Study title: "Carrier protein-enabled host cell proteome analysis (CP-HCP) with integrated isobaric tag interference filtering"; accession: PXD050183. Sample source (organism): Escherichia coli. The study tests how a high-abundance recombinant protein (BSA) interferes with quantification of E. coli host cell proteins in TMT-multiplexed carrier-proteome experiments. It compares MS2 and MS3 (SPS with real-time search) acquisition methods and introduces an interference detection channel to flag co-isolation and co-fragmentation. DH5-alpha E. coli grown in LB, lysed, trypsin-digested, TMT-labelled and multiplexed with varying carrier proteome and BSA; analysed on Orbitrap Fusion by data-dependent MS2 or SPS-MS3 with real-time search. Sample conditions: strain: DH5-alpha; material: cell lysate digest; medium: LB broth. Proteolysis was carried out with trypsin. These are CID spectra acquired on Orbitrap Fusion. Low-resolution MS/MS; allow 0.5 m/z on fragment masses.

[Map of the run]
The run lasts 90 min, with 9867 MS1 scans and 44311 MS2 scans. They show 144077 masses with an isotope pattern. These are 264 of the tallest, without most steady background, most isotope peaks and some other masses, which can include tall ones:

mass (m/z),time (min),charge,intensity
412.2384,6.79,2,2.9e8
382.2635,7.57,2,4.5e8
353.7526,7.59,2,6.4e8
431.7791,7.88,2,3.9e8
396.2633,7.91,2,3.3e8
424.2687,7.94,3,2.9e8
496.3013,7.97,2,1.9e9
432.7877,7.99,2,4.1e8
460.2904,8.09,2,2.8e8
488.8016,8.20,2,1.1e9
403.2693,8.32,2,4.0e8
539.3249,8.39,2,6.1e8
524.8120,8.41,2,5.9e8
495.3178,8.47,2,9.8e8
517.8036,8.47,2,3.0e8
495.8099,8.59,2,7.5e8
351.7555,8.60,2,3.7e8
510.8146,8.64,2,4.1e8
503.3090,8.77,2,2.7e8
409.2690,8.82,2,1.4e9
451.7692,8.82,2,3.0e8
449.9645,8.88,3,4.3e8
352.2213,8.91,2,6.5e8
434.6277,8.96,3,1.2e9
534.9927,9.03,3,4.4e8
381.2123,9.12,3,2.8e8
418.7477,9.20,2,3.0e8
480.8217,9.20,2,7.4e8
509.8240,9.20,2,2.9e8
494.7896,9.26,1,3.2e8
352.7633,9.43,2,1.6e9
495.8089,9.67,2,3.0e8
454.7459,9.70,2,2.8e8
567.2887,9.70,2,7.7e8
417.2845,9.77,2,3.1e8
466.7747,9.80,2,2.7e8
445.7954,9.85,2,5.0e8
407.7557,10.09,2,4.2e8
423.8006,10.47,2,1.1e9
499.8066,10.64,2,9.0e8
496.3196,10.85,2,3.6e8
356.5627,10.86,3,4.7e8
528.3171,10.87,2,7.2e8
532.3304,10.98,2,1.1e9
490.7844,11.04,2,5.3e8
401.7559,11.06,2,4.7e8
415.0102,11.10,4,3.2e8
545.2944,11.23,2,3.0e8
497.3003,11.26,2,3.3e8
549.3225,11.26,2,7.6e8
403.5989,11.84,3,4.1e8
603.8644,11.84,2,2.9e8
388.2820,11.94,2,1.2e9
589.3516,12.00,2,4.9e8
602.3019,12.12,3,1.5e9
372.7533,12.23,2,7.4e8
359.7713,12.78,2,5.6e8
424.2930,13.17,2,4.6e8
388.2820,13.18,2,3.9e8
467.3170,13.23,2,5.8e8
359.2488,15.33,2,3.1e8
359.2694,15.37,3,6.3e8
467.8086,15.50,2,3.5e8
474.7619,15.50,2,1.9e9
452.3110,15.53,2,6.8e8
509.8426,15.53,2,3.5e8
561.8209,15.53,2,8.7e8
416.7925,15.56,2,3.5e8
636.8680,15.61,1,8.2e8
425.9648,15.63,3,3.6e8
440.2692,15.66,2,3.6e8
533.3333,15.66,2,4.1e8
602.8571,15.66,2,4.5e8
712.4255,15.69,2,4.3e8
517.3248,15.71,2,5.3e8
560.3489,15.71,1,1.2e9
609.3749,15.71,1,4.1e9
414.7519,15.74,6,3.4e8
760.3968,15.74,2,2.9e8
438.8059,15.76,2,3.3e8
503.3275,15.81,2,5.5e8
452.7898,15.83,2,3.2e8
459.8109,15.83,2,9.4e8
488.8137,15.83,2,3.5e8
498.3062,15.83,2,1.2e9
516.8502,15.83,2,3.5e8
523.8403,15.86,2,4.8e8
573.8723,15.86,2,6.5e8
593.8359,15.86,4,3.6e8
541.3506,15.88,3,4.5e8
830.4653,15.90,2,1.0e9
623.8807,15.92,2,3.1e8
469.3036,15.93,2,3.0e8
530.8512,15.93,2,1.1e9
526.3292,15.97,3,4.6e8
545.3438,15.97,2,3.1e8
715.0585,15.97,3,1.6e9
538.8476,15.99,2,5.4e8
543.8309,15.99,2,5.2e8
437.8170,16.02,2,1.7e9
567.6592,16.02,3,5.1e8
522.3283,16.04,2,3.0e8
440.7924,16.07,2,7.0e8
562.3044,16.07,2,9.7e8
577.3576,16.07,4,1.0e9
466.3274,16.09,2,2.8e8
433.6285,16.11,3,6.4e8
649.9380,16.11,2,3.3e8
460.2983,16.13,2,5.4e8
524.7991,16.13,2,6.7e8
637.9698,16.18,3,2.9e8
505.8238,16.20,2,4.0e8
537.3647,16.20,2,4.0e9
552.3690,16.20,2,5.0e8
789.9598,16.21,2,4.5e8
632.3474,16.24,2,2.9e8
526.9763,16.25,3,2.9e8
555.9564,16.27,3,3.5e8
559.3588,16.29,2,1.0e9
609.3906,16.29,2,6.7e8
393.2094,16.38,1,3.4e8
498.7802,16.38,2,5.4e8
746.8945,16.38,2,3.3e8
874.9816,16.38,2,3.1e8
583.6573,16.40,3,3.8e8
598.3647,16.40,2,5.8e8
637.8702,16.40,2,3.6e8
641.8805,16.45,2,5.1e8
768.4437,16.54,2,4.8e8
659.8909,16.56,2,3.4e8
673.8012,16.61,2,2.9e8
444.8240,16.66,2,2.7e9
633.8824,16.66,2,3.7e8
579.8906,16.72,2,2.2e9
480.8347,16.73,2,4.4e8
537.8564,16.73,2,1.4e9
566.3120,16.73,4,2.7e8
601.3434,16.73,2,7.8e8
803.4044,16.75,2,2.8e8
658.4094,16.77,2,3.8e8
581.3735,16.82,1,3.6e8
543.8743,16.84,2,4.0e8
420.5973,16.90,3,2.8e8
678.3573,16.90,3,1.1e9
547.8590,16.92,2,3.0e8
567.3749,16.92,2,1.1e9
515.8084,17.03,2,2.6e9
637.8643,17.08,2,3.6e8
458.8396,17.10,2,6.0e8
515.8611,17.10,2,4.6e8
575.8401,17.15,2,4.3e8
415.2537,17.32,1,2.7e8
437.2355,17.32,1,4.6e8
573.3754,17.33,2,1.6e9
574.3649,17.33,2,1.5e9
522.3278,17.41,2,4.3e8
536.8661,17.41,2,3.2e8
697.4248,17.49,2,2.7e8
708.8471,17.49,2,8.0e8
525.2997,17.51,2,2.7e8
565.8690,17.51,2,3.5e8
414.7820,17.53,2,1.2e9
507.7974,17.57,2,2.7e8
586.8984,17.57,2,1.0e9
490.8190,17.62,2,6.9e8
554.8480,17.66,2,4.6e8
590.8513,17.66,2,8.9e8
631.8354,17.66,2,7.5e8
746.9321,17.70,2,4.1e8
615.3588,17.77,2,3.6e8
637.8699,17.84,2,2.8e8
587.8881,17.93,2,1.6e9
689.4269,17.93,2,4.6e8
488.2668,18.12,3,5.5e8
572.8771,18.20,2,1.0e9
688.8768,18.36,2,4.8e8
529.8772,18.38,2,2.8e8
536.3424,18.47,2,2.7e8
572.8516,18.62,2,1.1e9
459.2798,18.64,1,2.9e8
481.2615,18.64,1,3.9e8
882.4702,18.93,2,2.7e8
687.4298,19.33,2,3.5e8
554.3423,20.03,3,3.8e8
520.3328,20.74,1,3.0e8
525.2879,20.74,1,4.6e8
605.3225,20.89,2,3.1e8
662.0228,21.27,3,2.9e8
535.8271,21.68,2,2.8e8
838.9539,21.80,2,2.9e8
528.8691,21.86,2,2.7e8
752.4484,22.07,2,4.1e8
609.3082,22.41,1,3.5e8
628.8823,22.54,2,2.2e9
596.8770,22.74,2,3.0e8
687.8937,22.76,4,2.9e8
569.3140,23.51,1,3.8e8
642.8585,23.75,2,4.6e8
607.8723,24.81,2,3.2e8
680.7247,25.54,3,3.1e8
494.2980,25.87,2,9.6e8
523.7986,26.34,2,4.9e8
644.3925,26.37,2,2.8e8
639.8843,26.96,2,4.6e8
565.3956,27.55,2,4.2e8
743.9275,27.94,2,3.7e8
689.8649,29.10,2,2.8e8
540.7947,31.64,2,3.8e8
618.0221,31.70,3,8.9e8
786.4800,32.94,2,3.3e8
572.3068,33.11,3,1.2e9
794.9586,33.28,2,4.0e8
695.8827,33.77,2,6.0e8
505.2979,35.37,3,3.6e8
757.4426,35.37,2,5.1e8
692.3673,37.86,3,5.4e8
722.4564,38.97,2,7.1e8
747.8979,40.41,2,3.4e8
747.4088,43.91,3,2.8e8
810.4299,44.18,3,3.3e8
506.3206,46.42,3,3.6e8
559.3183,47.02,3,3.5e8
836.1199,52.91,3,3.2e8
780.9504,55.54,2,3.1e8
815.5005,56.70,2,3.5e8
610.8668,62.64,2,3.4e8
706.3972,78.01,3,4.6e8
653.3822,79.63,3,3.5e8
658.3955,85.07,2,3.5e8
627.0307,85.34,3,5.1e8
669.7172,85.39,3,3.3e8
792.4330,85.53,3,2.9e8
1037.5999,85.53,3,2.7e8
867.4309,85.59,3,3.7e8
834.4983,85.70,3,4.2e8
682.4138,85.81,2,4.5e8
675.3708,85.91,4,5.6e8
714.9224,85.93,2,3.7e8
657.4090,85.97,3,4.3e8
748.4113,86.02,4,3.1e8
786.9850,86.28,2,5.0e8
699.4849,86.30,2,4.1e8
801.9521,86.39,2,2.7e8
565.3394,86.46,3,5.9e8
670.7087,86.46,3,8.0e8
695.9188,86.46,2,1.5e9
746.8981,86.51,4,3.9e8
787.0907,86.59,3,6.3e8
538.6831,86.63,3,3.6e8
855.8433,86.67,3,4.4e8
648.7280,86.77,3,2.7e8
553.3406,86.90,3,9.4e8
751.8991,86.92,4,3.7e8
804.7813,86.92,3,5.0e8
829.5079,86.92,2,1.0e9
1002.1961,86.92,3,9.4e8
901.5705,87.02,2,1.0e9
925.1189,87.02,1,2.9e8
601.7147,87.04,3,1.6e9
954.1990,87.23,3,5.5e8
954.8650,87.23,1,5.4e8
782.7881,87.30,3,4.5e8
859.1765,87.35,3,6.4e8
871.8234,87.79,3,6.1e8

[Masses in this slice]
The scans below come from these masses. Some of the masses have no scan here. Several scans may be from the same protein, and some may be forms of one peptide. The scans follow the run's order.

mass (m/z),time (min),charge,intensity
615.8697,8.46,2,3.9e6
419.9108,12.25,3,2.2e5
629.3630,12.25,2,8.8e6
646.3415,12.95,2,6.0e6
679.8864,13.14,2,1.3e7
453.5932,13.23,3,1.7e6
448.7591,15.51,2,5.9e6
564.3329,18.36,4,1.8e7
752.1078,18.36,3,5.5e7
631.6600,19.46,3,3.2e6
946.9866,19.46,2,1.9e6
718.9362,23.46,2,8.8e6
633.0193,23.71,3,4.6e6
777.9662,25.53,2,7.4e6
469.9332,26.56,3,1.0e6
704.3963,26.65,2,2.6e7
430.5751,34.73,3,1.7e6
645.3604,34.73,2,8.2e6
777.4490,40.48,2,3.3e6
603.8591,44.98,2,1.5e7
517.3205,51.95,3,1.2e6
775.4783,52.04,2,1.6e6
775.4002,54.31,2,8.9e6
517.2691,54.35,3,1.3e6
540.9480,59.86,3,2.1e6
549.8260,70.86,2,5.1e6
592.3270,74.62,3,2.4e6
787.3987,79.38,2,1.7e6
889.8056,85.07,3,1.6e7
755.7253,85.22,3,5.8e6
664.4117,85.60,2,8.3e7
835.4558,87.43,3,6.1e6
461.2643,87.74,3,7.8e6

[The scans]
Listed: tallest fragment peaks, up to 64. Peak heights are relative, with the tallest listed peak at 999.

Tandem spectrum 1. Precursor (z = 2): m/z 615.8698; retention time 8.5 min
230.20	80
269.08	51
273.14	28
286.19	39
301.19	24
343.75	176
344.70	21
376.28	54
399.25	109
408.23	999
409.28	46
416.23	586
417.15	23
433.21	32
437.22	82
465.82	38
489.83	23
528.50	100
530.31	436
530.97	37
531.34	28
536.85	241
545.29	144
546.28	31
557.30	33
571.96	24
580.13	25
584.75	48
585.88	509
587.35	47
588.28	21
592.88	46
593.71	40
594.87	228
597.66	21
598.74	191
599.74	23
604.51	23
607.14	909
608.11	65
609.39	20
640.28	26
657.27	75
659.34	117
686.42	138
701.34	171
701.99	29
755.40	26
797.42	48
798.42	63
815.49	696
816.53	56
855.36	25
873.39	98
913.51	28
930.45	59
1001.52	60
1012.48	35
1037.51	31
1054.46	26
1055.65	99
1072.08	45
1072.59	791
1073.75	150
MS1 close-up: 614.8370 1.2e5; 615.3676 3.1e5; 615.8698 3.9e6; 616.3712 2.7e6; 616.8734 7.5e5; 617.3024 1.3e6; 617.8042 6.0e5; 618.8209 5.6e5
Interpreted peaks: 273.14 = a1 | 301.19 = b1 | 343.75 = y4^2 | 376.28 = y1 | 399.25 = y5-H2O^2 or b2-NH3 | 408.23 = y5^2 | 416.23 = b2 | 417.15 = b2 iso1 | 433.21 = y2 | 465.82 = y6^2 | 530.31 = y3 | 545.29 = b3 | 546.28 = b3 iso1 | 607.14 = p-H2O^2 | 686.42 = y4 | 701.34 = b4 | 797.42 = y5-H2O | 815.49 = y5 | 816.53 = y5 iso1 | 855.36 = b6 | 913.51 = y6-NH3 | 930.45 = y6
Candidates, best first:
1) [+229.1629]-ADERPGK[+229.1629]	99%

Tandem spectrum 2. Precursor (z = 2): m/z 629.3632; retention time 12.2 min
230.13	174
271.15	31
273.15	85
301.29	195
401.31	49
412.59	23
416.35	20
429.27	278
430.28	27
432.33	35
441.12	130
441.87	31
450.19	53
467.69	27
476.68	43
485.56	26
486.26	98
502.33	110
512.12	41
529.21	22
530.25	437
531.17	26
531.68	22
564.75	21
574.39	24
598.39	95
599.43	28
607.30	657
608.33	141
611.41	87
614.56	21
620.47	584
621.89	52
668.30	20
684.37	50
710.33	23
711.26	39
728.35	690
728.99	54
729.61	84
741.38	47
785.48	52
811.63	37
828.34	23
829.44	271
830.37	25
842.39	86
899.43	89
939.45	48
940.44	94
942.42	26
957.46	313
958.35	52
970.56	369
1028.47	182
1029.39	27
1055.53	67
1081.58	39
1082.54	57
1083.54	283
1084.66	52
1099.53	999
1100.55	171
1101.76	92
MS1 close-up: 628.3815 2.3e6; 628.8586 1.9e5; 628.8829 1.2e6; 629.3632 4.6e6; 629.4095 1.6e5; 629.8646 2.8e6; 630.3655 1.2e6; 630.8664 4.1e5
Interpreted peaks: 271.15 = y2-NH3 | 273.15 = a1 | 301.29 = b1 | 401.31 = a2 | 416.35 = y4 | 429.27 = b2 | 430.28 = b2 iso1 | 502.33 = a3 | 530.25 = b3 | 531.17 = b3 iso1 | 574.39 = y6 | 620.47 = p-H2O^2 | 684.37 = b5 | 710.33 = y8-H2O | 711.26 = y8-NH3 | 728.35 = y8 | 741.38 = b6 | 829.44 = y9 | 830.37 = y9 iso1 | 842.39 = b7 | 899.43 = b8 | 939.45 = y10-H2O | 940.44 = y10-NH3 | 957.46 = y10 | 958.35 = y10 iso1 | 970.56 = b9 | 1055.53 = a10 | 1083.54 = b10 | 1084.66 = b10 iso1
Candidates, best first:
1) [+229.1629]-AQTPGGTGALR	99%

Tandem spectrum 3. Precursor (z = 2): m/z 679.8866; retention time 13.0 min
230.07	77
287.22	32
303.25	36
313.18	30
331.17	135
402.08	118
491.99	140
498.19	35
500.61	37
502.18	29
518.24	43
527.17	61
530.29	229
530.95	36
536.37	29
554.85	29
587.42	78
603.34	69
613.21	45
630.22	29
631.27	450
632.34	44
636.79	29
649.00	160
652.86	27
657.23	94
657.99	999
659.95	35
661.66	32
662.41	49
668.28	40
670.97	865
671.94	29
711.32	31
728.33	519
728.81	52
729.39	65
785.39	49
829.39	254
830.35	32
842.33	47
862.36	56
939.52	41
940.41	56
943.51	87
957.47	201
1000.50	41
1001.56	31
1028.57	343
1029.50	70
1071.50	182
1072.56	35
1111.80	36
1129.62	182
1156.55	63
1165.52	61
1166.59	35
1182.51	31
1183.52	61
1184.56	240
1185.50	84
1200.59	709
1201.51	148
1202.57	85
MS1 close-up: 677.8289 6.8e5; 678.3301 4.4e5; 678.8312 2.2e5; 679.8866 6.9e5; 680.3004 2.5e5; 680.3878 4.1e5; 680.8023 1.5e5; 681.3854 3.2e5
Against scan 2, this peptide measures about 101.05 Da heavier. Recurring here: that scan's y9 and y10. Shifted by that mass: scan 2's b1 to 402.08 (b2 here), b2 to 530.29 (b3 here), b5 to 785.39 (b6 here), b6 to 842.33 (b7 here), b7 to 943.51 (b8 here).
Interpreted peaks: 303.25 = a1 | 331.17 = b1 | 402.08 = b2 | 502.18 = a3 | 530.29 = b3 | 603.34 = a4 | 631.27 = y7 or b4 | 670.97 = p-H2O^2 | 728.33 = y8 or b5 | 785.39 = b6 | 829.39 = y9 | 830.35 = y9 iso1 | 842.33 = b7 | 939.52 = y10-H2O | 940.41 = y10-NH3 | 943.51 = b8 | 957.47 = y10 | 1000.50 = b9 | 1001.56 = b9 iso1 | 1028.57 = y11 | 1029.50 = y11 iso1 | 1071.50 = b10 | 1072.56 = b10 iso1 | 1156.55 = a11 | 1184.56 = b11 | 1185.50 = b11 iso1
Candidates, best first:
1) [+229.1629]-TAQTPGGTGALR	99%

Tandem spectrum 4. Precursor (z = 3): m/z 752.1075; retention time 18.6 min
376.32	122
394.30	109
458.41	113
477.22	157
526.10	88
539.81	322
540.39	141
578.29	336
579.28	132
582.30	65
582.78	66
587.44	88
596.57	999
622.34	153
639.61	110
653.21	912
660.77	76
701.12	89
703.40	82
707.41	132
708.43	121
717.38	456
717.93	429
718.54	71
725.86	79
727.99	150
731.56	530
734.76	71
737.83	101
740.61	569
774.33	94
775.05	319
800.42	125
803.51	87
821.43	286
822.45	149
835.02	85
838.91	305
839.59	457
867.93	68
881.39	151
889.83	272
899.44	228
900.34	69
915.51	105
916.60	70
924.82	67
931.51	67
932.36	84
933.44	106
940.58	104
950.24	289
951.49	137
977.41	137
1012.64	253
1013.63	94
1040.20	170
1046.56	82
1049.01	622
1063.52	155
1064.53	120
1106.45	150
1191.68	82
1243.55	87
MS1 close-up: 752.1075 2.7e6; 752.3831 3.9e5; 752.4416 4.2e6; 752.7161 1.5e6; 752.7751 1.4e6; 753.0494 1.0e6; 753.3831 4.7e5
Interpreted peaks: 376.32 = y1 | 394.30 = b3^2 | 458.41 = b4^2 | 477.22 = y2 | 539.81 = b5^2 | 578.29 = y3 | 579.28 = y3 iso1 | 587.44 = b1 or b6-H2O^2 | 596.57 = b6^2 | 653.21 = b7^2 | 707.41 = y4 | 717.38 = b8^2 | 734.76 = y10^2 | 774.33 = b9^2 | 821.43 = y5 | 822.45 = y5 iso1 | 838.91 = b10^2 | 915.51 = b4 | 916.60 = b4 iso1 | 933.44 = y6-NH3 | 1063.52 = y7 | 1064.53 = y7 iso1 | 1191.68 = b6
Candidates, best first:
1) [+229.1629]-K[+229.1629]AEQYLLENETTK[+229.1629]	99%

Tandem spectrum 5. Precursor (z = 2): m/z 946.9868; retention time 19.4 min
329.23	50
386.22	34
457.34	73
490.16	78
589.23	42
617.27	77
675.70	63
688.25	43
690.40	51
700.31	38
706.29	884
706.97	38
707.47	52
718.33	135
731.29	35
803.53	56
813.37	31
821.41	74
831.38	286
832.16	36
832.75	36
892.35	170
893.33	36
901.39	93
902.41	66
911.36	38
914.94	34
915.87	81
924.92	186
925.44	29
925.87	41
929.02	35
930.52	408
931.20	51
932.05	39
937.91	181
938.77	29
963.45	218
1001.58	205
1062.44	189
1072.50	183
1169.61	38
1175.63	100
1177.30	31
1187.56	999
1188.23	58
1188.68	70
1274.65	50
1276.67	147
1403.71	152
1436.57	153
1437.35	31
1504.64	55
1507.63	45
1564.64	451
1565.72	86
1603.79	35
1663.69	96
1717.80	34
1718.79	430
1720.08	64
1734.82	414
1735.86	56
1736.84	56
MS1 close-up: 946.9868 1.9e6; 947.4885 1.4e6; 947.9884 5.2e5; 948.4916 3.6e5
Interpreted peaks: 329.23 = b1 | 386.22 = b2 | 457.34 = b3 | 490.16 = y4 | 589.23 = a4 | 617.27 = b4 | 688.25 = y6-H2O | 690.40 = a5 | 700.31 = b5-H2O | 706.29 = y6 | 718.33 = b5 | 803.53 = a6 | 813.37 = b6-H2O | 821.41 = y7 | 831.38 = b6 | 892.35 = y8 | 893.33 = y8 iso1 | 930.52 = b7 | 937.91 = p-H2O^2 | 963.45 = y9 | 1001.58 = b8 | 1062.44 = y10 | 1072.50 = b9 | 1169.61 = b10-H2O | 1175.63 = y11 | 1187.56 = b10 | 1274.65 = b11 | 1276.67 = y12 | 1403.71 = b12 | 1436.57 = y13 | 1504.64 = b13 | 1507.63 = y14 | 1564.64 = y15 | 1565.72 = y15 iso1 | 1603.79 = b14 | 1718.79 = b15
Candidates, best first:
1) [+229.1629]-VGAC[+57.0215]TLVAADSETVDR	99%

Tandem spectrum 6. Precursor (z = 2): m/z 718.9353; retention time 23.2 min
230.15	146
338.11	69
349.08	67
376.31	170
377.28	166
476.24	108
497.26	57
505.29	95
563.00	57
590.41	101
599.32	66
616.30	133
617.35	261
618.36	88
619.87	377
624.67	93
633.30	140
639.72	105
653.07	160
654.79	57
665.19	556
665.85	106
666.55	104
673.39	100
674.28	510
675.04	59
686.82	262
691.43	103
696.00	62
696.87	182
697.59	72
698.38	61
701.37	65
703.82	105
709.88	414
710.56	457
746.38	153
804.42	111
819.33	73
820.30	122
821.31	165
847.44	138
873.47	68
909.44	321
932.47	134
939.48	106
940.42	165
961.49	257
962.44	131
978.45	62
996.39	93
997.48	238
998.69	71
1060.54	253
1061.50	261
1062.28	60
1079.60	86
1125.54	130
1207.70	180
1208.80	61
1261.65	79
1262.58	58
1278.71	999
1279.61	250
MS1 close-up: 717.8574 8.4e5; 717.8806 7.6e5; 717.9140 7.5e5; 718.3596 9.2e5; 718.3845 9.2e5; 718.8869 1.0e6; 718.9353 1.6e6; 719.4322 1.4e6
Interpreted peaks: 349.08 = a1 | 376.31 = y1 | 476.24 = b2 | 505.29 = y2 | 590.41 = b3 | 616.30 = y3-NH3 | 633.30 = y3 | 673.39 = b4-H2O | 674.28 = b4-NH3 | 691.43 = b4 | 709.88 = p-H2O^2 | 746.38 = y4 | 804.42 = b5 | 847.44 = y5 | 932.47 = b6 | 961.49 = y6 | 962.44 = y6 iso1 | 1060.54 = y7 | 1061.50 = b7
Candidates, best first:
1) [+229.1629]-FVNTLQEK[+229.1629]	99%

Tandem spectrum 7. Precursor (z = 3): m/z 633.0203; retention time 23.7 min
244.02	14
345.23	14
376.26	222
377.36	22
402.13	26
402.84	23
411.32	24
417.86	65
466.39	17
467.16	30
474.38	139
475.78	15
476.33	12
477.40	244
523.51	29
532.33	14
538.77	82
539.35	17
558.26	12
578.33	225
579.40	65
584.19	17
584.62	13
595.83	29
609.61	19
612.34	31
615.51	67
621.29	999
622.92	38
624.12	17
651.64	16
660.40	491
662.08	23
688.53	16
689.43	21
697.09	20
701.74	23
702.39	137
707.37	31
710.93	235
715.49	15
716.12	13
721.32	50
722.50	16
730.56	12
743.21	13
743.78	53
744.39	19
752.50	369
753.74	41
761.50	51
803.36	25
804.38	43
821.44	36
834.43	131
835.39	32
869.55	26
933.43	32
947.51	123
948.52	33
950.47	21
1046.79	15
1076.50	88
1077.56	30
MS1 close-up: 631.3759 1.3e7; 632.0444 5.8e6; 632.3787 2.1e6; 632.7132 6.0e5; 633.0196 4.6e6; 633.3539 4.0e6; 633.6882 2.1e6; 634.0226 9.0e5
Relative to scan 4, this peptide measures about 357.26 Da lighter. Recurring here: that scan's y1, y2, y3, y4 and y5. Moved by the same mass, divided by the ion's charge: that scan's b6 to 834.43 (b5 here), b7^2 to 474.38 (b6^2 here), b8^2 to 538.77 (b7^2 here), b9^2 to 595.83 (b8^2 here), b10^2 to 660.40 (b9^2 here).
Interpreted peaks: 376.26 = y1 | 377.36 = y1 iso1 | 411.32 = y5^2 | 474.38 = b6^2 | 477.40 = y2 | 538.77 = b7^2 | 578.33 = y3 | 579.40 = y3 iso1 | 595.83 = b8^2 | 660.40 = b9^2 | 689.43 = y4-H2O | 707.37 = y4 | 710.93 = b10^2 | 721.32 = b4 | 722.50 = b4 iso1 | 752.50 = b11-H2O^2 | 761.50 = b11^2 | 803.36 = y5-H2O | 804.38 = y5-NH3 | 821.44 = y5 | 834.43 = b5 | 835.39 = b5 iso1 | 933.43 = y6-NH3 | 947.51 = b6 | 948.52 = b6 iso1 | 950.47 = y6 | 1076.50 = b7 | 1077.56 = b7 iso1
Candidates, best first:
1) [+229.1629]-AEQYLLENETTK[+229.1629]	99%

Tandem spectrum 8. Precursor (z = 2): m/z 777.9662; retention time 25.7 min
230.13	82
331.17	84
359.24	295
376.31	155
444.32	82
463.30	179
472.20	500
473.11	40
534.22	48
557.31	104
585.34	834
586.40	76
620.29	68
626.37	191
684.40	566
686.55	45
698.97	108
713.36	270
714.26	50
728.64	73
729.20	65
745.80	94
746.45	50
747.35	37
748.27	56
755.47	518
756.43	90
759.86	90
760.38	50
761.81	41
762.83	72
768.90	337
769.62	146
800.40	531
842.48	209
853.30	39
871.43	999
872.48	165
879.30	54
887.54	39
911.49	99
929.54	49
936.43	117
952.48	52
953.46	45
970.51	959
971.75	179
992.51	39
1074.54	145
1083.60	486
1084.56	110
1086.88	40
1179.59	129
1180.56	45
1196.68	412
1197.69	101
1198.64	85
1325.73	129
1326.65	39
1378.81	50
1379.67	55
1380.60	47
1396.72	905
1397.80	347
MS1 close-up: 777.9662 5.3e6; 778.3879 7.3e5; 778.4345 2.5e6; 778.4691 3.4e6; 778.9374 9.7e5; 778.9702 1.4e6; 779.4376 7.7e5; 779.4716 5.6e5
Interpreted peaks: 331.17 = a1 | 359.24 = b1 or y1-NH3 | 376.31 = y1 | 444.32 = a2 | 463.30 = y2 | 472.20 = b2 | 473.11 = b2 iso1 | 557.31 = a3 | 585.34 = b3 | 586.40 = b3 iso1 | 626.37 = y3 | 684.40 = b4 | 713.36 = y4 | 714.26 = y4 iso1 | 755.47 = b5 | 756.43 = b5 iso1 | 768.90 = p-H2O^2 | 800.40 = y5 | 842.48 = b6 | 871.43 = y6 | 872.48 = y6 iso1 | 911.49 = b7-H2O | 929.54 = b7 | 952.48 = y7-H2O | 970.51 = y7 | 1074.54 = b8-H2O | 1083.60 = y8 | 1084.56 = y8 iso1 | 1179.59 = b9 | 1180.56 = b9 iso1 | 1196.68 = y9 | 1197.69 = y9 iso1
Candidates, best first:
1) [+229.1629]-ELIVASSYSK[+229.1629]	99%

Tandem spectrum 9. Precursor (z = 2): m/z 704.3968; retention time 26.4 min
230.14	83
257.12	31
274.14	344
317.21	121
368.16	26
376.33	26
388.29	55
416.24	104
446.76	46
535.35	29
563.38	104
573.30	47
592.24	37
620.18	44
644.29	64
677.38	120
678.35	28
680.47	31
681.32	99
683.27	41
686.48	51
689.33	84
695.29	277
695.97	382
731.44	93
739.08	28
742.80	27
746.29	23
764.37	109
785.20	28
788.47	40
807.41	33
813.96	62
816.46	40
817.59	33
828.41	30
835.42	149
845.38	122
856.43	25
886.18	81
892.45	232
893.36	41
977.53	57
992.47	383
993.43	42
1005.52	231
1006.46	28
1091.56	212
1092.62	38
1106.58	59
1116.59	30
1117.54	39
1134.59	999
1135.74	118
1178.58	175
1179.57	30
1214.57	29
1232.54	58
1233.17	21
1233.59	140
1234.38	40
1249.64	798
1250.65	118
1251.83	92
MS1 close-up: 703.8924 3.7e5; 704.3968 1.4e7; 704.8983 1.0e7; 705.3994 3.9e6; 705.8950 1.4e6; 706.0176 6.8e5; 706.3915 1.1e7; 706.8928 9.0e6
Interpreted peaks: 257.12 = y2-NH3 | 274.14 = y2 | 317.21 = b1 | 388.29 = a2 | 416.24 = b2 | 535.35 = a3 | 563.38 = b3 | 573.30 = y5 | 644.29 = y6 | 677.38 = b4 | 678.35 = b4 iso1 | 695.29 = p-H2O^2 | 731.44 = y7 | 746.29 = b5-H2O | 764.37 = b5 | 807.41 = a6 | 828.41 = y8-NH3 | 835.42 = b6 | 845.38 = y8 | 892.45 = b7 | 893.36 = b7 iso1 | 977.53 = a8 | 992.47 = y9 | 993.43 = y9 iso1 | 1005.52 = b8 | 1006.46 = b8 iso1 | 1091.56 = y10 | 1092.62 = y10 iso1 | 1106.58 = a9 | 1116.59 = b9-H2O | 1117.54 = b9-NH3 | 1134.59 = b9 | 1135.74 = b9 iso1 | 1233.59 = b10
Candidates, best first:
1) [+229.1629]-SVFNSAGLEVR	99%

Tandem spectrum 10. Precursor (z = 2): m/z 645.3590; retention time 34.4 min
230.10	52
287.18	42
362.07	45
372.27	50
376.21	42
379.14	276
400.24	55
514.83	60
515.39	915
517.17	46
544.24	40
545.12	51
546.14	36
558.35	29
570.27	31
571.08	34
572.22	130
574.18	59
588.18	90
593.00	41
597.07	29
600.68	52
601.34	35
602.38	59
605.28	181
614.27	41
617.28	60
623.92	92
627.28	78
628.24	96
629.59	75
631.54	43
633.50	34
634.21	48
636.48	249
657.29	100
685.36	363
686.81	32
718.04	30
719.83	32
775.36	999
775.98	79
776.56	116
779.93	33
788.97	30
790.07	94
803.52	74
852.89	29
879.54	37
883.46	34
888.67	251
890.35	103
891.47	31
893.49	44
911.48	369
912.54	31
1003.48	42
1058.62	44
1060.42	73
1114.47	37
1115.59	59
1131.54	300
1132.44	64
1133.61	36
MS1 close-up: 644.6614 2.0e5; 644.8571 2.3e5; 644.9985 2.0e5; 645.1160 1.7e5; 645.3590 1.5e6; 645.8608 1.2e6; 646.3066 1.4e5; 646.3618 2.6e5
Interpreted peaks: 287.18 = b1 | 362.07 = y3-NH3 | 372.27 = a2 | 379.14 = y3 | 400.24 = b2 | 515.39 = b3 | 544.24 = a4 | 572.22 = b4 | 588.18 = y5-NH3 | 605.28 = y5 | 636.48 = p-H2O^2 | 657.29 = a5 | 685.36 = b5 | 775.36 = y7 | 883.46 = a7 | 890.35 = y8 | 891.47 = y8 iso1 | 893.49 = b7-H2O | 911.48 = b7 | 912.54 = b7 iso1 | 1003.48 = y9 | 1058.62 = b8 | 1115.59 = b9
Candidates, best first:
1) [+229.1629]-GIDGIPEFGR	99%

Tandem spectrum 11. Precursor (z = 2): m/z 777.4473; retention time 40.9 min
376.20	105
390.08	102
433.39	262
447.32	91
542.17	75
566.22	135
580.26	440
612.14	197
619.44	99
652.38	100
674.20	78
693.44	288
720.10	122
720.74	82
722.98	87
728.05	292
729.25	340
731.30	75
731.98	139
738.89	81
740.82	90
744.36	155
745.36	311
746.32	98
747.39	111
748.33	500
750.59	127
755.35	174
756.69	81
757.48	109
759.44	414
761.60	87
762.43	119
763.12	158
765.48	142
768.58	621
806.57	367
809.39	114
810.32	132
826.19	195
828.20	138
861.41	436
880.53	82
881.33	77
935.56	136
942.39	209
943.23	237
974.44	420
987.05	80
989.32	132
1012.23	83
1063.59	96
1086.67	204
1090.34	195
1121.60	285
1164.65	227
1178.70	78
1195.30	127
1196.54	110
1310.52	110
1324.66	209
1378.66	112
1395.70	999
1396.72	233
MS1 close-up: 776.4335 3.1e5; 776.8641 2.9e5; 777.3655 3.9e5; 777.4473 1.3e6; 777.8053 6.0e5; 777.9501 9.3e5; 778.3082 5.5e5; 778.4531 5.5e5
Interpreted peaks: 376.20 = y1 | 390.08 = b1 | 433.39 = y2 | 580.26 = y3 | 693.44 = y4 | 731.30 = b4-NH3 | 748.33 = b4 | 768.58 = p-H2O^2 | 806.57 = y5 | 861.41 = b5 | 935.56 = y6 | 974.44 = b6 | 1063.59 = y7 | 1121.60 = b7 | 1164.65 = y8 | 1178.70 = b8
Candidates, best first:
1) [+229.1629]-C[+57.0215]TQELLFGK[+229.1629]	99%

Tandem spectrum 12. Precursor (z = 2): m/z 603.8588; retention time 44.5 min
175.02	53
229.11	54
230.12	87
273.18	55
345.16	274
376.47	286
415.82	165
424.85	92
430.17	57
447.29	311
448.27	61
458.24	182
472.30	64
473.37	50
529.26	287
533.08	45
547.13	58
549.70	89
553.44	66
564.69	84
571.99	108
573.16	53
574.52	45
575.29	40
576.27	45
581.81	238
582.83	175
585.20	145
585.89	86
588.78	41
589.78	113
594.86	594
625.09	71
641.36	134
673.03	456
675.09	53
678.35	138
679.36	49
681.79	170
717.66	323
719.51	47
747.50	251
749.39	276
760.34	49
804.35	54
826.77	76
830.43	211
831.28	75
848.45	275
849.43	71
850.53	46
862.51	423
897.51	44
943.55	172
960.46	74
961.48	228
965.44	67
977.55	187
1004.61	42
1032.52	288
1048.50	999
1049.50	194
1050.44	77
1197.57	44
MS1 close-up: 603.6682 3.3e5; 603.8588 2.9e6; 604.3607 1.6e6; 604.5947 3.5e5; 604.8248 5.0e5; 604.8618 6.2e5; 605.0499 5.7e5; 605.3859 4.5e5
Interpreted peaks: 175.02 = y1 | 229.11 = y2-NH3 | 345.16 = b1 | 430.17 = a2 | 458.24 = b2 | 529.26 = b3 | 594.86 = p-H2O^2 | 678.35 = y6 | 679.36 = y6 iso1 | 747.50 = b5 | 749.39 = y7 | 830.43 = b6-H2O | 831.28 = b6-H2O iso1 | 848.45 = b6 | 849.43 = b6 iso1 | 862.51 = y8 | 943.55 = b7-H2O | 961.48 = b7 | 1004.61 = a8 | 1032.52 = b8
Candidates, best first:
1) [+229.1629]-DLAAFTLAR	99%

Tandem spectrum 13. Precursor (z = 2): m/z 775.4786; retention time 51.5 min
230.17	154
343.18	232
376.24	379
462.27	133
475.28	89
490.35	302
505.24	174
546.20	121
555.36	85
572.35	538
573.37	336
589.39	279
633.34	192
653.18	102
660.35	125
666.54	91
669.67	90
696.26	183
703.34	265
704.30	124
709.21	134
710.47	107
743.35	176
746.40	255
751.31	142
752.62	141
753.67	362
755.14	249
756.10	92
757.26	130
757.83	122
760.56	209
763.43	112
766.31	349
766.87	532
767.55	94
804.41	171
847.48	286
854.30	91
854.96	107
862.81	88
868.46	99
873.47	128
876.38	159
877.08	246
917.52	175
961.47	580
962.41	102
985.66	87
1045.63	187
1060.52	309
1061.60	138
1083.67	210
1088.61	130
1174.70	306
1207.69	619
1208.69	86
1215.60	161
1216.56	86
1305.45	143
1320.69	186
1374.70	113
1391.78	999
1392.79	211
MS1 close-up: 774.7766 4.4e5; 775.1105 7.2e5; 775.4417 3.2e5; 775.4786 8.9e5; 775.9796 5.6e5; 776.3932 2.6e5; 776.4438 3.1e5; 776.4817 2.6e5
Relative to scan 6, this peptide measures about 113.09 Da heavier. Shared peaks include scan 6's y1, y2, y3, y4, y5, y6 and y7. Shifted by that mass: that scan's b2 to 589.39 (b3 here), b3 to 703.34 (b4 here), b4 to 804.41 (b5 here), b5 to 917.52 (b6 here), b6 to 1045.63 (b7 here).
Interpreted peaks: 343.18 = b1 | 376.24 = y1 | 462.27 = a2 | 490.35 = b2 | 505.24 = y2 | 589.39 = b3 | 633.34 = y3 | 703.34 = b4 | 704.30 = b4 iso1 | 746.40 = y4 | 766.87 = p-H2O^2 | 804.41 = b5 | 847.48 = y5 | 917.52 = b6 | 961.47 = y6 | 962.41 = y6 iso1 | 1045.63 = b7 | 1060.52 = y7 | 1061.60 = y7 iso1 | 1174.70 = b8 | 1207.69 = y8 | 1208.69 = y8 iso1
Candidates, best first:
1) [+229.1629]-LFVNTLQEK[+229.1629]	99%

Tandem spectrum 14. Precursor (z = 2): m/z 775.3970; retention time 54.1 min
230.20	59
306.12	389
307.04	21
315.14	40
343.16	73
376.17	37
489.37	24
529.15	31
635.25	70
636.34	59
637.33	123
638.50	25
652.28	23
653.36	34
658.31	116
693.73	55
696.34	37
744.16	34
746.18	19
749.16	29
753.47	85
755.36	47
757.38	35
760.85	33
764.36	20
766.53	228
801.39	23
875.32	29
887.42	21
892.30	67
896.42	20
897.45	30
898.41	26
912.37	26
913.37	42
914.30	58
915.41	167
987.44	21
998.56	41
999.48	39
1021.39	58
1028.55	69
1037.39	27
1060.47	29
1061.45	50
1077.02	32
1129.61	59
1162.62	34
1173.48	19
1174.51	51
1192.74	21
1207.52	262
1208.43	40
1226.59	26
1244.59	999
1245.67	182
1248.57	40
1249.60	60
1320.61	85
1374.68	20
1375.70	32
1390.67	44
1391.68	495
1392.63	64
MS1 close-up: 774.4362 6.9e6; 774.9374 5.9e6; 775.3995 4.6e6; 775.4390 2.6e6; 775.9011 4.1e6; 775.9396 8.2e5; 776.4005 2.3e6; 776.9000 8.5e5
Interpreted peaks: 306.12 = y2 | 315.14 = a1 | 343.16 = b1 | 529.15 = b2 | 635.25 = y5 | 658.31 = b3 | 746.18 = y6-H2O | 764.36 = y6 | 766.53 = p-H2O^2 | 875.32 = y7-NH3 | 887.42 = a5 | 892.30 = y7 | 897.45 = b5-H2O | 915.41 = b5 | 1021.39 = y8 | 1028.55 = b6 | 1129.61 = b7 | 1207.52 = y9 | 1208.43 = y9 iso1 | 1226.59 = b8-H2O | 1244.59 = b8 | 1245.67 = b8 iso1 | 1375.70 = b9
Candidates, best first:
1) [+229.1629]-IWEQELTDMR	99%

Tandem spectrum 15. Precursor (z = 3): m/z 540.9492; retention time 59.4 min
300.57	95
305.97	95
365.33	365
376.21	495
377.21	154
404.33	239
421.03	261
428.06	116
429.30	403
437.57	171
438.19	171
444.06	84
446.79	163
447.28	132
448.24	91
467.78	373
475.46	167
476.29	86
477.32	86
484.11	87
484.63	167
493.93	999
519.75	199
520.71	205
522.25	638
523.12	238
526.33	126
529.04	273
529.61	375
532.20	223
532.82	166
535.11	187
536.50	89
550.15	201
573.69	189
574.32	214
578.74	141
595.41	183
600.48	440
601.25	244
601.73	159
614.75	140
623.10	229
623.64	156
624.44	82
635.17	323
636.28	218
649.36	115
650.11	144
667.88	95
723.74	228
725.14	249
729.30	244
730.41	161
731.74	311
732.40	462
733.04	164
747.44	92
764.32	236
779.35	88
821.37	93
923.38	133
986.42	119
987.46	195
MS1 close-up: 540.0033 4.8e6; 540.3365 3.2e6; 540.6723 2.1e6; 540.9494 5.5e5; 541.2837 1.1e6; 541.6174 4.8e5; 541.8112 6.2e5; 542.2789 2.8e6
Against scan 14, the neutral mass is about 71.05 Da heavier. The peaks in common include scan 14's y2, y5 and y6. Shifted by that mass: that scan's b3 to 729.30 (b4 here), b5 to 986.42 (b6 here).
Interpreted peaks: 305.97 = y2 | 365.33 = b4^2 | 421.03 = y3 | 429.30 = b5^2 | 446.79 = y7^2 | 493.93 = b6^2 | 522.25 = y4 | 523.12 = y4 iso1 | 535.11 = p-H2O^3 | 550.15 = b7^2 | 600.48 = b3 or b8^2 | 635.17 = y5 | 723.74 = b10^2 | 729.30 = b4 | 764.32 = y6 | 986.42 = b6
Candidates, best first:
1) [+229.1629]-AIWEQELTDMR	99%

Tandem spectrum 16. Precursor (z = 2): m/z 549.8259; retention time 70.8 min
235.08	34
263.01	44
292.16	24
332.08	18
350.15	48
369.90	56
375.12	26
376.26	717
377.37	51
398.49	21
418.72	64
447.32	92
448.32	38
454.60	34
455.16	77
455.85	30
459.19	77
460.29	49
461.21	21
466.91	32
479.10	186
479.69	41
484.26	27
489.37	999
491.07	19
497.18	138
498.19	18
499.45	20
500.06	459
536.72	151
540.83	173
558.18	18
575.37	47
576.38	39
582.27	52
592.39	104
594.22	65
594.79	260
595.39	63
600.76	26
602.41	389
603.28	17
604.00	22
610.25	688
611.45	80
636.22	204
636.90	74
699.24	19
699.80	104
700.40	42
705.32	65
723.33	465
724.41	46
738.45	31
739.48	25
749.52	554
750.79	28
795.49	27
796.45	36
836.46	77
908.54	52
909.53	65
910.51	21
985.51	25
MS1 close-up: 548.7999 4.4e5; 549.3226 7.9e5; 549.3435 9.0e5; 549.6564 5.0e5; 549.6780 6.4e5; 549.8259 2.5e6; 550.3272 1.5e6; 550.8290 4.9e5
Interpreted peaks: 235.08 = a2 | 263.01 = b2 | 332.08 = b3-H2O | 350.15 = b3 | 376.26 = y1 | 377.37 = y1 iso1 | 418.72 = y5^2 | 479.10 = b4-H2O | 489.37 = y2 | 497.18 = b4 | 498.19 = b4 iso1 | 540.83 = p-H2O^2 | 582.27 = a5 | 592.39 = b5-H2O | 602.41 = y3 | 603.28 = y3 iso1 | 610.25 = b5 | 705.32 = b6-H2O | 723.33 = b6 | 724.41 = b6 iso1 | 749.52 = y4 | 836.46 = y5
Candidates, best first:
1) DFSFIIK[+229.1629]	98%

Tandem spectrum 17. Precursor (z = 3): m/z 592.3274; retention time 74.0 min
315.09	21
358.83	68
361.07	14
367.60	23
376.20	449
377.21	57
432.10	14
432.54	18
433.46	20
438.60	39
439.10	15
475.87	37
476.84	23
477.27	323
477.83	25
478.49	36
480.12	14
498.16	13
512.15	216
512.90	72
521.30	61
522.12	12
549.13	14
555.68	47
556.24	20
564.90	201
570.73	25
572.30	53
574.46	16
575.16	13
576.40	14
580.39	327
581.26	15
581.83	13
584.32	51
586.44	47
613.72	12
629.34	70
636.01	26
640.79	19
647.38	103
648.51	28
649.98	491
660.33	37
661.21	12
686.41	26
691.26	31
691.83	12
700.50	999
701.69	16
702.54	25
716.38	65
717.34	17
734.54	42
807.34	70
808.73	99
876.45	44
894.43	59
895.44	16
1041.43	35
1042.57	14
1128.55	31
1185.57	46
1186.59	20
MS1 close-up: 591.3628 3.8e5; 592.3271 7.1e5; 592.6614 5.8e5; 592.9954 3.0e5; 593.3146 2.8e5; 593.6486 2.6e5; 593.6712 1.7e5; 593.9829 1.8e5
Interpreted peaks: 376.20 = y1 | 377.21 = y1 iso1 | 477.27 = y2 | 512.15 = b3-NH3 or b7-H2O^2 | 521.30 = b7^2 | 555.68 = b8-H2O^2 | 564.90 = b8^2 | 572.30 = y3-H2O | 584.32 = b9-H2O^2 | 629.34 = y4-H2O | 647.38 = y4 | 648.51 = y4 iso1 | 649.98 = b10^2 | 660.33 = b4 | 661.21 = b4 iso1 | 691.26 = b11-H2O^2 | 700.50 = b11^2 | 716.38 = y5-H2O | 717.34 = y5-H2O iso1 | 734.54 = y5 | 807.34 = b5 | 876.45 = b6-H2O | 894.43 = b6 | 895.44 = b6 iso1 | 1041.43 = b7 | 1042.57 = b7 iso1 | 1128.55 = b8 | 1185.57 = b9 | 1186.59 = b9 iso1
Candidates, best first:
1) [+229.1629]-QNGMFSFSGLTK[+229.1629]	99%

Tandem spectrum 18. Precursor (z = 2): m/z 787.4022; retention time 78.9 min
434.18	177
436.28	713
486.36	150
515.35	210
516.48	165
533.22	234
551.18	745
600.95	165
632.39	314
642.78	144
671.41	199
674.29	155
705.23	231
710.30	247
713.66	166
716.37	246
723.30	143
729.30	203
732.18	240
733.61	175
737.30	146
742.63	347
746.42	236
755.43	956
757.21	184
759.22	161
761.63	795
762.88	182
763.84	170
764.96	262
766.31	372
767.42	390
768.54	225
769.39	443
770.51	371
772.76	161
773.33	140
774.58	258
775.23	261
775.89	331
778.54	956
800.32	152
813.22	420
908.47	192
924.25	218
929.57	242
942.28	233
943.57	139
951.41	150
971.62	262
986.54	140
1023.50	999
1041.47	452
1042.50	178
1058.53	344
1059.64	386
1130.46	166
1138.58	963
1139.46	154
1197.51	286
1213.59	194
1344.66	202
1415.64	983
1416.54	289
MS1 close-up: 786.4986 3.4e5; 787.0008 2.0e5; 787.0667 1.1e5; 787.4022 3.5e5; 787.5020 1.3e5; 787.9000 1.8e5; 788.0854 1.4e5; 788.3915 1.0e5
Interpreted peaks: 434.18 = b2 | 436.28 = y3 | 515.35 = b3-H2O | 533.22 = y4-H2O or b3 | 551.18 = y4 | 632.39 = b4 | 778.54 = p-H2O^2 | 813.22 = y6 | 908.47 = b6 | 942.28 = y7 | 1023.50 = b7 | 1041.47 = y8 | 1042.50 = y8 iso1 | 1138.58 = b8 | 1139.46 = b8 iso1 | 1197.51 = y10
Candidates, best first:
1) [+229.1629]-FGVVEFDDNFR	99%

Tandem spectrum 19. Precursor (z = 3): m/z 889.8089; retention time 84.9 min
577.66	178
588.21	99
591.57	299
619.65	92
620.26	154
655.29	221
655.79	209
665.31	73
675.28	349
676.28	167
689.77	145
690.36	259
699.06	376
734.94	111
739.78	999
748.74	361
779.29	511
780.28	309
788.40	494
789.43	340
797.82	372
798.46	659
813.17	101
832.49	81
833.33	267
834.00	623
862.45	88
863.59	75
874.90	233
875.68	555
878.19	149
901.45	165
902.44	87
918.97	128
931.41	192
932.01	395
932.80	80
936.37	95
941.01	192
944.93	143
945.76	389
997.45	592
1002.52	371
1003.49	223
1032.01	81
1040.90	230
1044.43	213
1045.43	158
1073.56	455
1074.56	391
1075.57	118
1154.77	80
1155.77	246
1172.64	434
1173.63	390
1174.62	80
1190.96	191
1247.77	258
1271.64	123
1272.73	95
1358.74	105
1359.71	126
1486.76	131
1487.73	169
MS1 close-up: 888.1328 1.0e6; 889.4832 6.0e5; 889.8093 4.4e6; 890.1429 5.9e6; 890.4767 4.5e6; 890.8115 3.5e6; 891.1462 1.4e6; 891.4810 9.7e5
Interpreted peaks: 588.21 = y5 | 591.57 = b9^2 | 655.29 = b11^2 | 665.31 = b4 | 675.28 = y6 | 676.28 = y6 iso1 | 689.77 = b12-H2O^2 | 699.06 = b12^2 | 748.74 = b13^2 | 779.29 = b5 | 780.28 = b5 iso1 | 788.40 = y7 | 797.82 = b14^2 | 833.33 = b15^2 | 874.90 = b16-H2O^2 | 901.45 = y8 | 902.44 = y8 iso1 | 944.93 = y19^2 | 997.45 = b18^2 | 1002.52 = y9 | 1003.49 = y9 iso1 | 1044.43 = b8 | 1073.56 = y10 | 1074.56 = y10 iso1 | 1172.64 = y11 | 1173.63 = y11 iso1 | 1271.64 = y12 | 1272.73 = y12 iso1 | 1358.74 = y13 | 1486.76 = y15
Candidates, best first:
1) [+229.1629]-ANYSNPPAHGASVVATILSNDALR	99%

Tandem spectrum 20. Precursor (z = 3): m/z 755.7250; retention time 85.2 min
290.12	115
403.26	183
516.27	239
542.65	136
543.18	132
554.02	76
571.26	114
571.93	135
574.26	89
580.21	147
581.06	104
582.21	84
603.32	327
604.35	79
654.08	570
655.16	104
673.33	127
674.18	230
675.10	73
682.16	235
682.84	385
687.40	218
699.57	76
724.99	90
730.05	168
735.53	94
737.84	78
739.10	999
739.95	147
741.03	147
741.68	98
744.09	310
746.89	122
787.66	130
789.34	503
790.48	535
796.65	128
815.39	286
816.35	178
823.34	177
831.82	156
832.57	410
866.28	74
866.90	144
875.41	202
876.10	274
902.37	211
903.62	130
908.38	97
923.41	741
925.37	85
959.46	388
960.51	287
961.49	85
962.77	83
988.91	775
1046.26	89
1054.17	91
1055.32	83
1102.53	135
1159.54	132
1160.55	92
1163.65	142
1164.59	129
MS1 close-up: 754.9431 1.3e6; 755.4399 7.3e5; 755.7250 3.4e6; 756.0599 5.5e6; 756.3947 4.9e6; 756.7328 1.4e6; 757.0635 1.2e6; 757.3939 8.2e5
Interpreted peaks: 290.12 = y2 | 403.26 = y3 | 516.27 = y4 | 554.02 = y10^2 | 571.26 = b10-H2O^2 | 574.26 = b4 | 580.21 = b10^2 | 603.32 = y5 | 604.35 = y5 iso1 | 654.08 = b11^2 | 673.33 = b12-H2O^2 | 674.18 = y6 | 675.10 = y6 iso1 | 682.84 = b12^2 | 687.40 = b5 | 730.05 = b13-H2O^2 | 739.10 = b13^2 | 789.34 = y7 | 796.65 = b14^2 | 815.39 = b6 | 816.35 = b6 iso1 | 831.82 = b15^2 | 866.28 = b16-H2O^2 | 875.41 = b16^2 | 902.37 = y8 | 959.46 = y9 | 960.51 = y9 iso1 | 988.91 = b18^2 | 1046.26 = b19^2 | 1102.53 = b9 | 1159.54 = b10 | 1160.55 = b10 iso1 | 1163.65 = y11 | 1164.59 = y11 iso1
Candidates, best first:
1) [+229.1629]-SGEALQGTEGFGIDASILDR	99%

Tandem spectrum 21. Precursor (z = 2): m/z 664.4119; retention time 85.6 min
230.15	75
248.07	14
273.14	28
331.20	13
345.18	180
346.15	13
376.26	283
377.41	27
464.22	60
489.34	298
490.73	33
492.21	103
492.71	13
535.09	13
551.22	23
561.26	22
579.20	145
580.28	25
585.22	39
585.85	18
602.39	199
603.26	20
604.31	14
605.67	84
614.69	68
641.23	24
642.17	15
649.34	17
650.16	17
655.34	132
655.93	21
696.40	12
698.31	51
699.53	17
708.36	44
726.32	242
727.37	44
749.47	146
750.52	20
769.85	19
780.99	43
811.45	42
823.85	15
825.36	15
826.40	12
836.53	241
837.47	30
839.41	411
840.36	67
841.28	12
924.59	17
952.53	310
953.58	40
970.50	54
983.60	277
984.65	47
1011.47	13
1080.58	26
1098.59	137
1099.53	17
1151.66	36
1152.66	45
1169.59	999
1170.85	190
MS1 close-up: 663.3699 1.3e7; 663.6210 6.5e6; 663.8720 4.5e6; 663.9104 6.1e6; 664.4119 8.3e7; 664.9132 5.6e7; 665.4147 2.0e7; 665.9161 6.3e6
Relative to scan 16, the neutral mass is about 229.17 Da heavier. Recurring here: scan 16's y1, y2, y3, y4 and y5. Moved by the same mass: scan 16's b2 to 492.21, b3 to 579.20, b4 to 726.32, b5 to 839.41, b6 to 952.53.
Interpreted peaks: 345.18 = b1 | 376.26 = y1 | 377.41 = y1 iso1 | 464.22 = a2 | 489.34 = y2 | 492.21 = b2 | 551.22 = a3 | 561.26 = b3-H2O | 579.20 = b3 | 580.28 = b3 iso1 | 602.39 = y3 | 603.26 = y3 iso1 | 655.34 = p-H2O^2 | 698.31 = a4 | 708.36 = b4-H2O | 726.32 = b4 | 727.37 = b4 iso1 | 749.47 = y4 | 750.52 = y4 iso1 | 811.45 = a5 | 836.53 = y5 | 837.47 = y5 iso1 | 839.41 = b5 | 840.36 = b5 iso1 | 952.53 = b6 | 953.58 = b6 iso1 | 983.60 = y6 | 984.65 = y6 iso1
Candidates, best first:
1) [+229.1629]-DFSFIIK[+229.1629]	99%

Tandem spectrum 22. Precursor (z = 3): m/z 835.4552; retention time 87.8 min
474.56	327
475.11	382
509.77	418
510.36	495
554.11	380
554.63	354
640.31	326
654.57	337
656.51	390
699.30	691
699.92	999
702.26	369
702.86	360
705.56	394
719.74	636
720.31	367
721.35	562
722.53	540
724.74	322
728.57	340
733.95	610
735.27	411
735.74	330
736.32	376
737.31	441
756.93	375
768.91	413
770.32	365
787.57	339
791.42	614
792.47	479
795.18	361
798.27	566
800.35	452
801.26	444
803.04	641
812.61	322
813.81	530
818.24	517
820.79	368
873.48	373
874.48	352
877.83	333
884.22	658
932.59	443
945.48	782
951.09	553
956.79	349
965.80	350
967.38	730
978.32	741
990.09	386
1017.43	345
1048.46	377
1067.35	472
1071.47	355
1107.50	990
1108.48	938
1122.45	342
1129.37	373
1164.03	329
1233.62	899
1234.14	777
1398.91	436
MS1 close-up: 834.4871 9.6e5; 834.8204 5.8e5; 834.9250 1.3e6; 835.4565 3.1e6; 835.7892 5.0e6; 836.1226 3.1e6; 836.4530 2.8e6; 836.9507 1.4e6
Interpreted peaks: 699.30 = y13^2 | 735.27 = y14^2 or b12-H2O^2 | 770.32 = y15^2 | 791.42 = y7 | 820.79 = y16^2 | 877.83 = y17^2 | 978.32 = b17^2 | 1017.43 = y9 | 1107.50 = b8
Candidates, best first:
1) [+229.1629]-MFENITAAPADPILGLADLFR	45%

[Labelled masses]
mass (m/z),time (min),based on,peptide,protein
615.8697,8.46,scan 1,[+229.1629]-ADERPGK[+229.1629],aspC
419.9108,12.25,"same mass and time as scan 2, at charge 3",[+229.1629]-AQTPGGTGALR,aspC
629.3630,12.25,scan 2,[+229.1629]-AQTPGGTGALR,aspC
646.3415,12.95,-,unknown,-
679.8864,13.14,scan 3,[+229.1629]-TAQTPGGTGALR,aspC
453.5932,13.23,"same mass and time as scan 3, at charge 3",[+229.1629]-TAQTPGGTGALR,aspC
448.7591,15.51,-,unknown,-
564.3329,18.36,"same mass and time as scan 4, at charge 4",[+229.1629]-K[+229.1629]AEQYLLENETTK[+229.1629],aspC
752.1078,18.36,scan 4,[+229.1629]-K[+229.1629]AEQYLLENETTK[+229.1629],aspC
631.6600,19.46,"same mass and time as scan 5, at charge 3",[+229.1629]-VGAC[+57.0215]TLVAADSETVDR,aspC
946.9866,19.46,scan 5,[+229.1629]-VGAC[+57.0215]TLVAADSETVDR,aspC
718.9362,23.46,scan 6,[+229.1629]-FVNTLQEK[+229.1629],aspC
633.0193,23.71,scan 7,[+229.1629]-AEQYLLENETTK[+229.1629],aspC
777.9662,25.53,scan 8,[+229.1629]-ELIVASSYSK[+229.1629],aspC
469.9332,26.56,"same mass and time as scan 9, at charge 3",[+229.1629]-SVFNSAGLEVR,aspC
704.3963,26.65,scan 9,[+229.1629]-SVFNSAGLEVR,aspC
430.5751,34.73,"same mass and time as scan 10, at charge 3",[+229.1629]-GIDGIPEFGR,aspC
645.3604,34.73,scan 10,[+229.1629]-GIDGIPEFGR,aspC
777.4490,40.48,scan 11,[+229.1629]-C[+57.0215]TQELLFGK[+229.1629],aspC
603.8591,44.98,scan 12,[+229.1629]-DLAAFTLAR,pyrH
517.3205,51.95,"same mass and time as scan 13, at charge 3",[+229.1629]-LFVNTLQEK[+229.1629],aspC
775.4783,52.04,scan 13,[+229.1629]-LFVNTLQEK[+229.1629],aspC
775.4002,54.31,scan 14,[+229.1629]-IWEQELTDMR,aspC
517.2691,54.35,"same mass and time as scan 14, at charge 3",[+229.1629]-IWEQELTDMR,aspC
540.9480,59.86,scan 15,[+229.1629]-AIWEQELTDMR,aspC
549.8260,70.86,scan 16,DFSFIIK[+229.1629],aspC
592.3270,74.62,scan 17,[+229.1629]-QNGMFSFSGLTK[+229.1629],aspC
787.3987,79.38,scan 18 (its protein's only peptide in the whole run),[+229.1629]-FGVVEFDDNFR,rffH (rests on one peptide)
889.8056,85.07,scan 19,[+229.1629]-ANYSNPPAHGASVVATILSNDALR,aspC
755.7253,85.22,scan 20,[+229.1629]-SGEALQGTEGFGIDASILDR,pyrH
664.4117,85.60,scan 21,[+229.1629]-DFSFIIK[+229.1629],aspC
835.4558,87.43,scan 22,[+229.1629]-MFENITAAPADPILGLADLFR (only a guess),"aspC, if the peptide is right"
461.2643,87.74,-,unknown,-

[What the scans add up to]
- Scans 1, 2, 3, 4, 5, 6, 7, 8, 9, 10, 11, 13, 14, 15, 16, 17, 19 and 21: 17 peptides of Aspartate aminotransferase (aspC, P00509). These scans cover residues 22-28, 51-63, 67-85, 97-108, 135-145, 237-246, 255-270, 281-315, 324-332 and 337-355 of its 396 residues. Scan 22 may belong here too.
- Scans 12 and 20: 2 peptides of Uridylate kinase (pyrH, P0A7F1). These scans cover residues 17-36 and 201-209 of its 241 residues.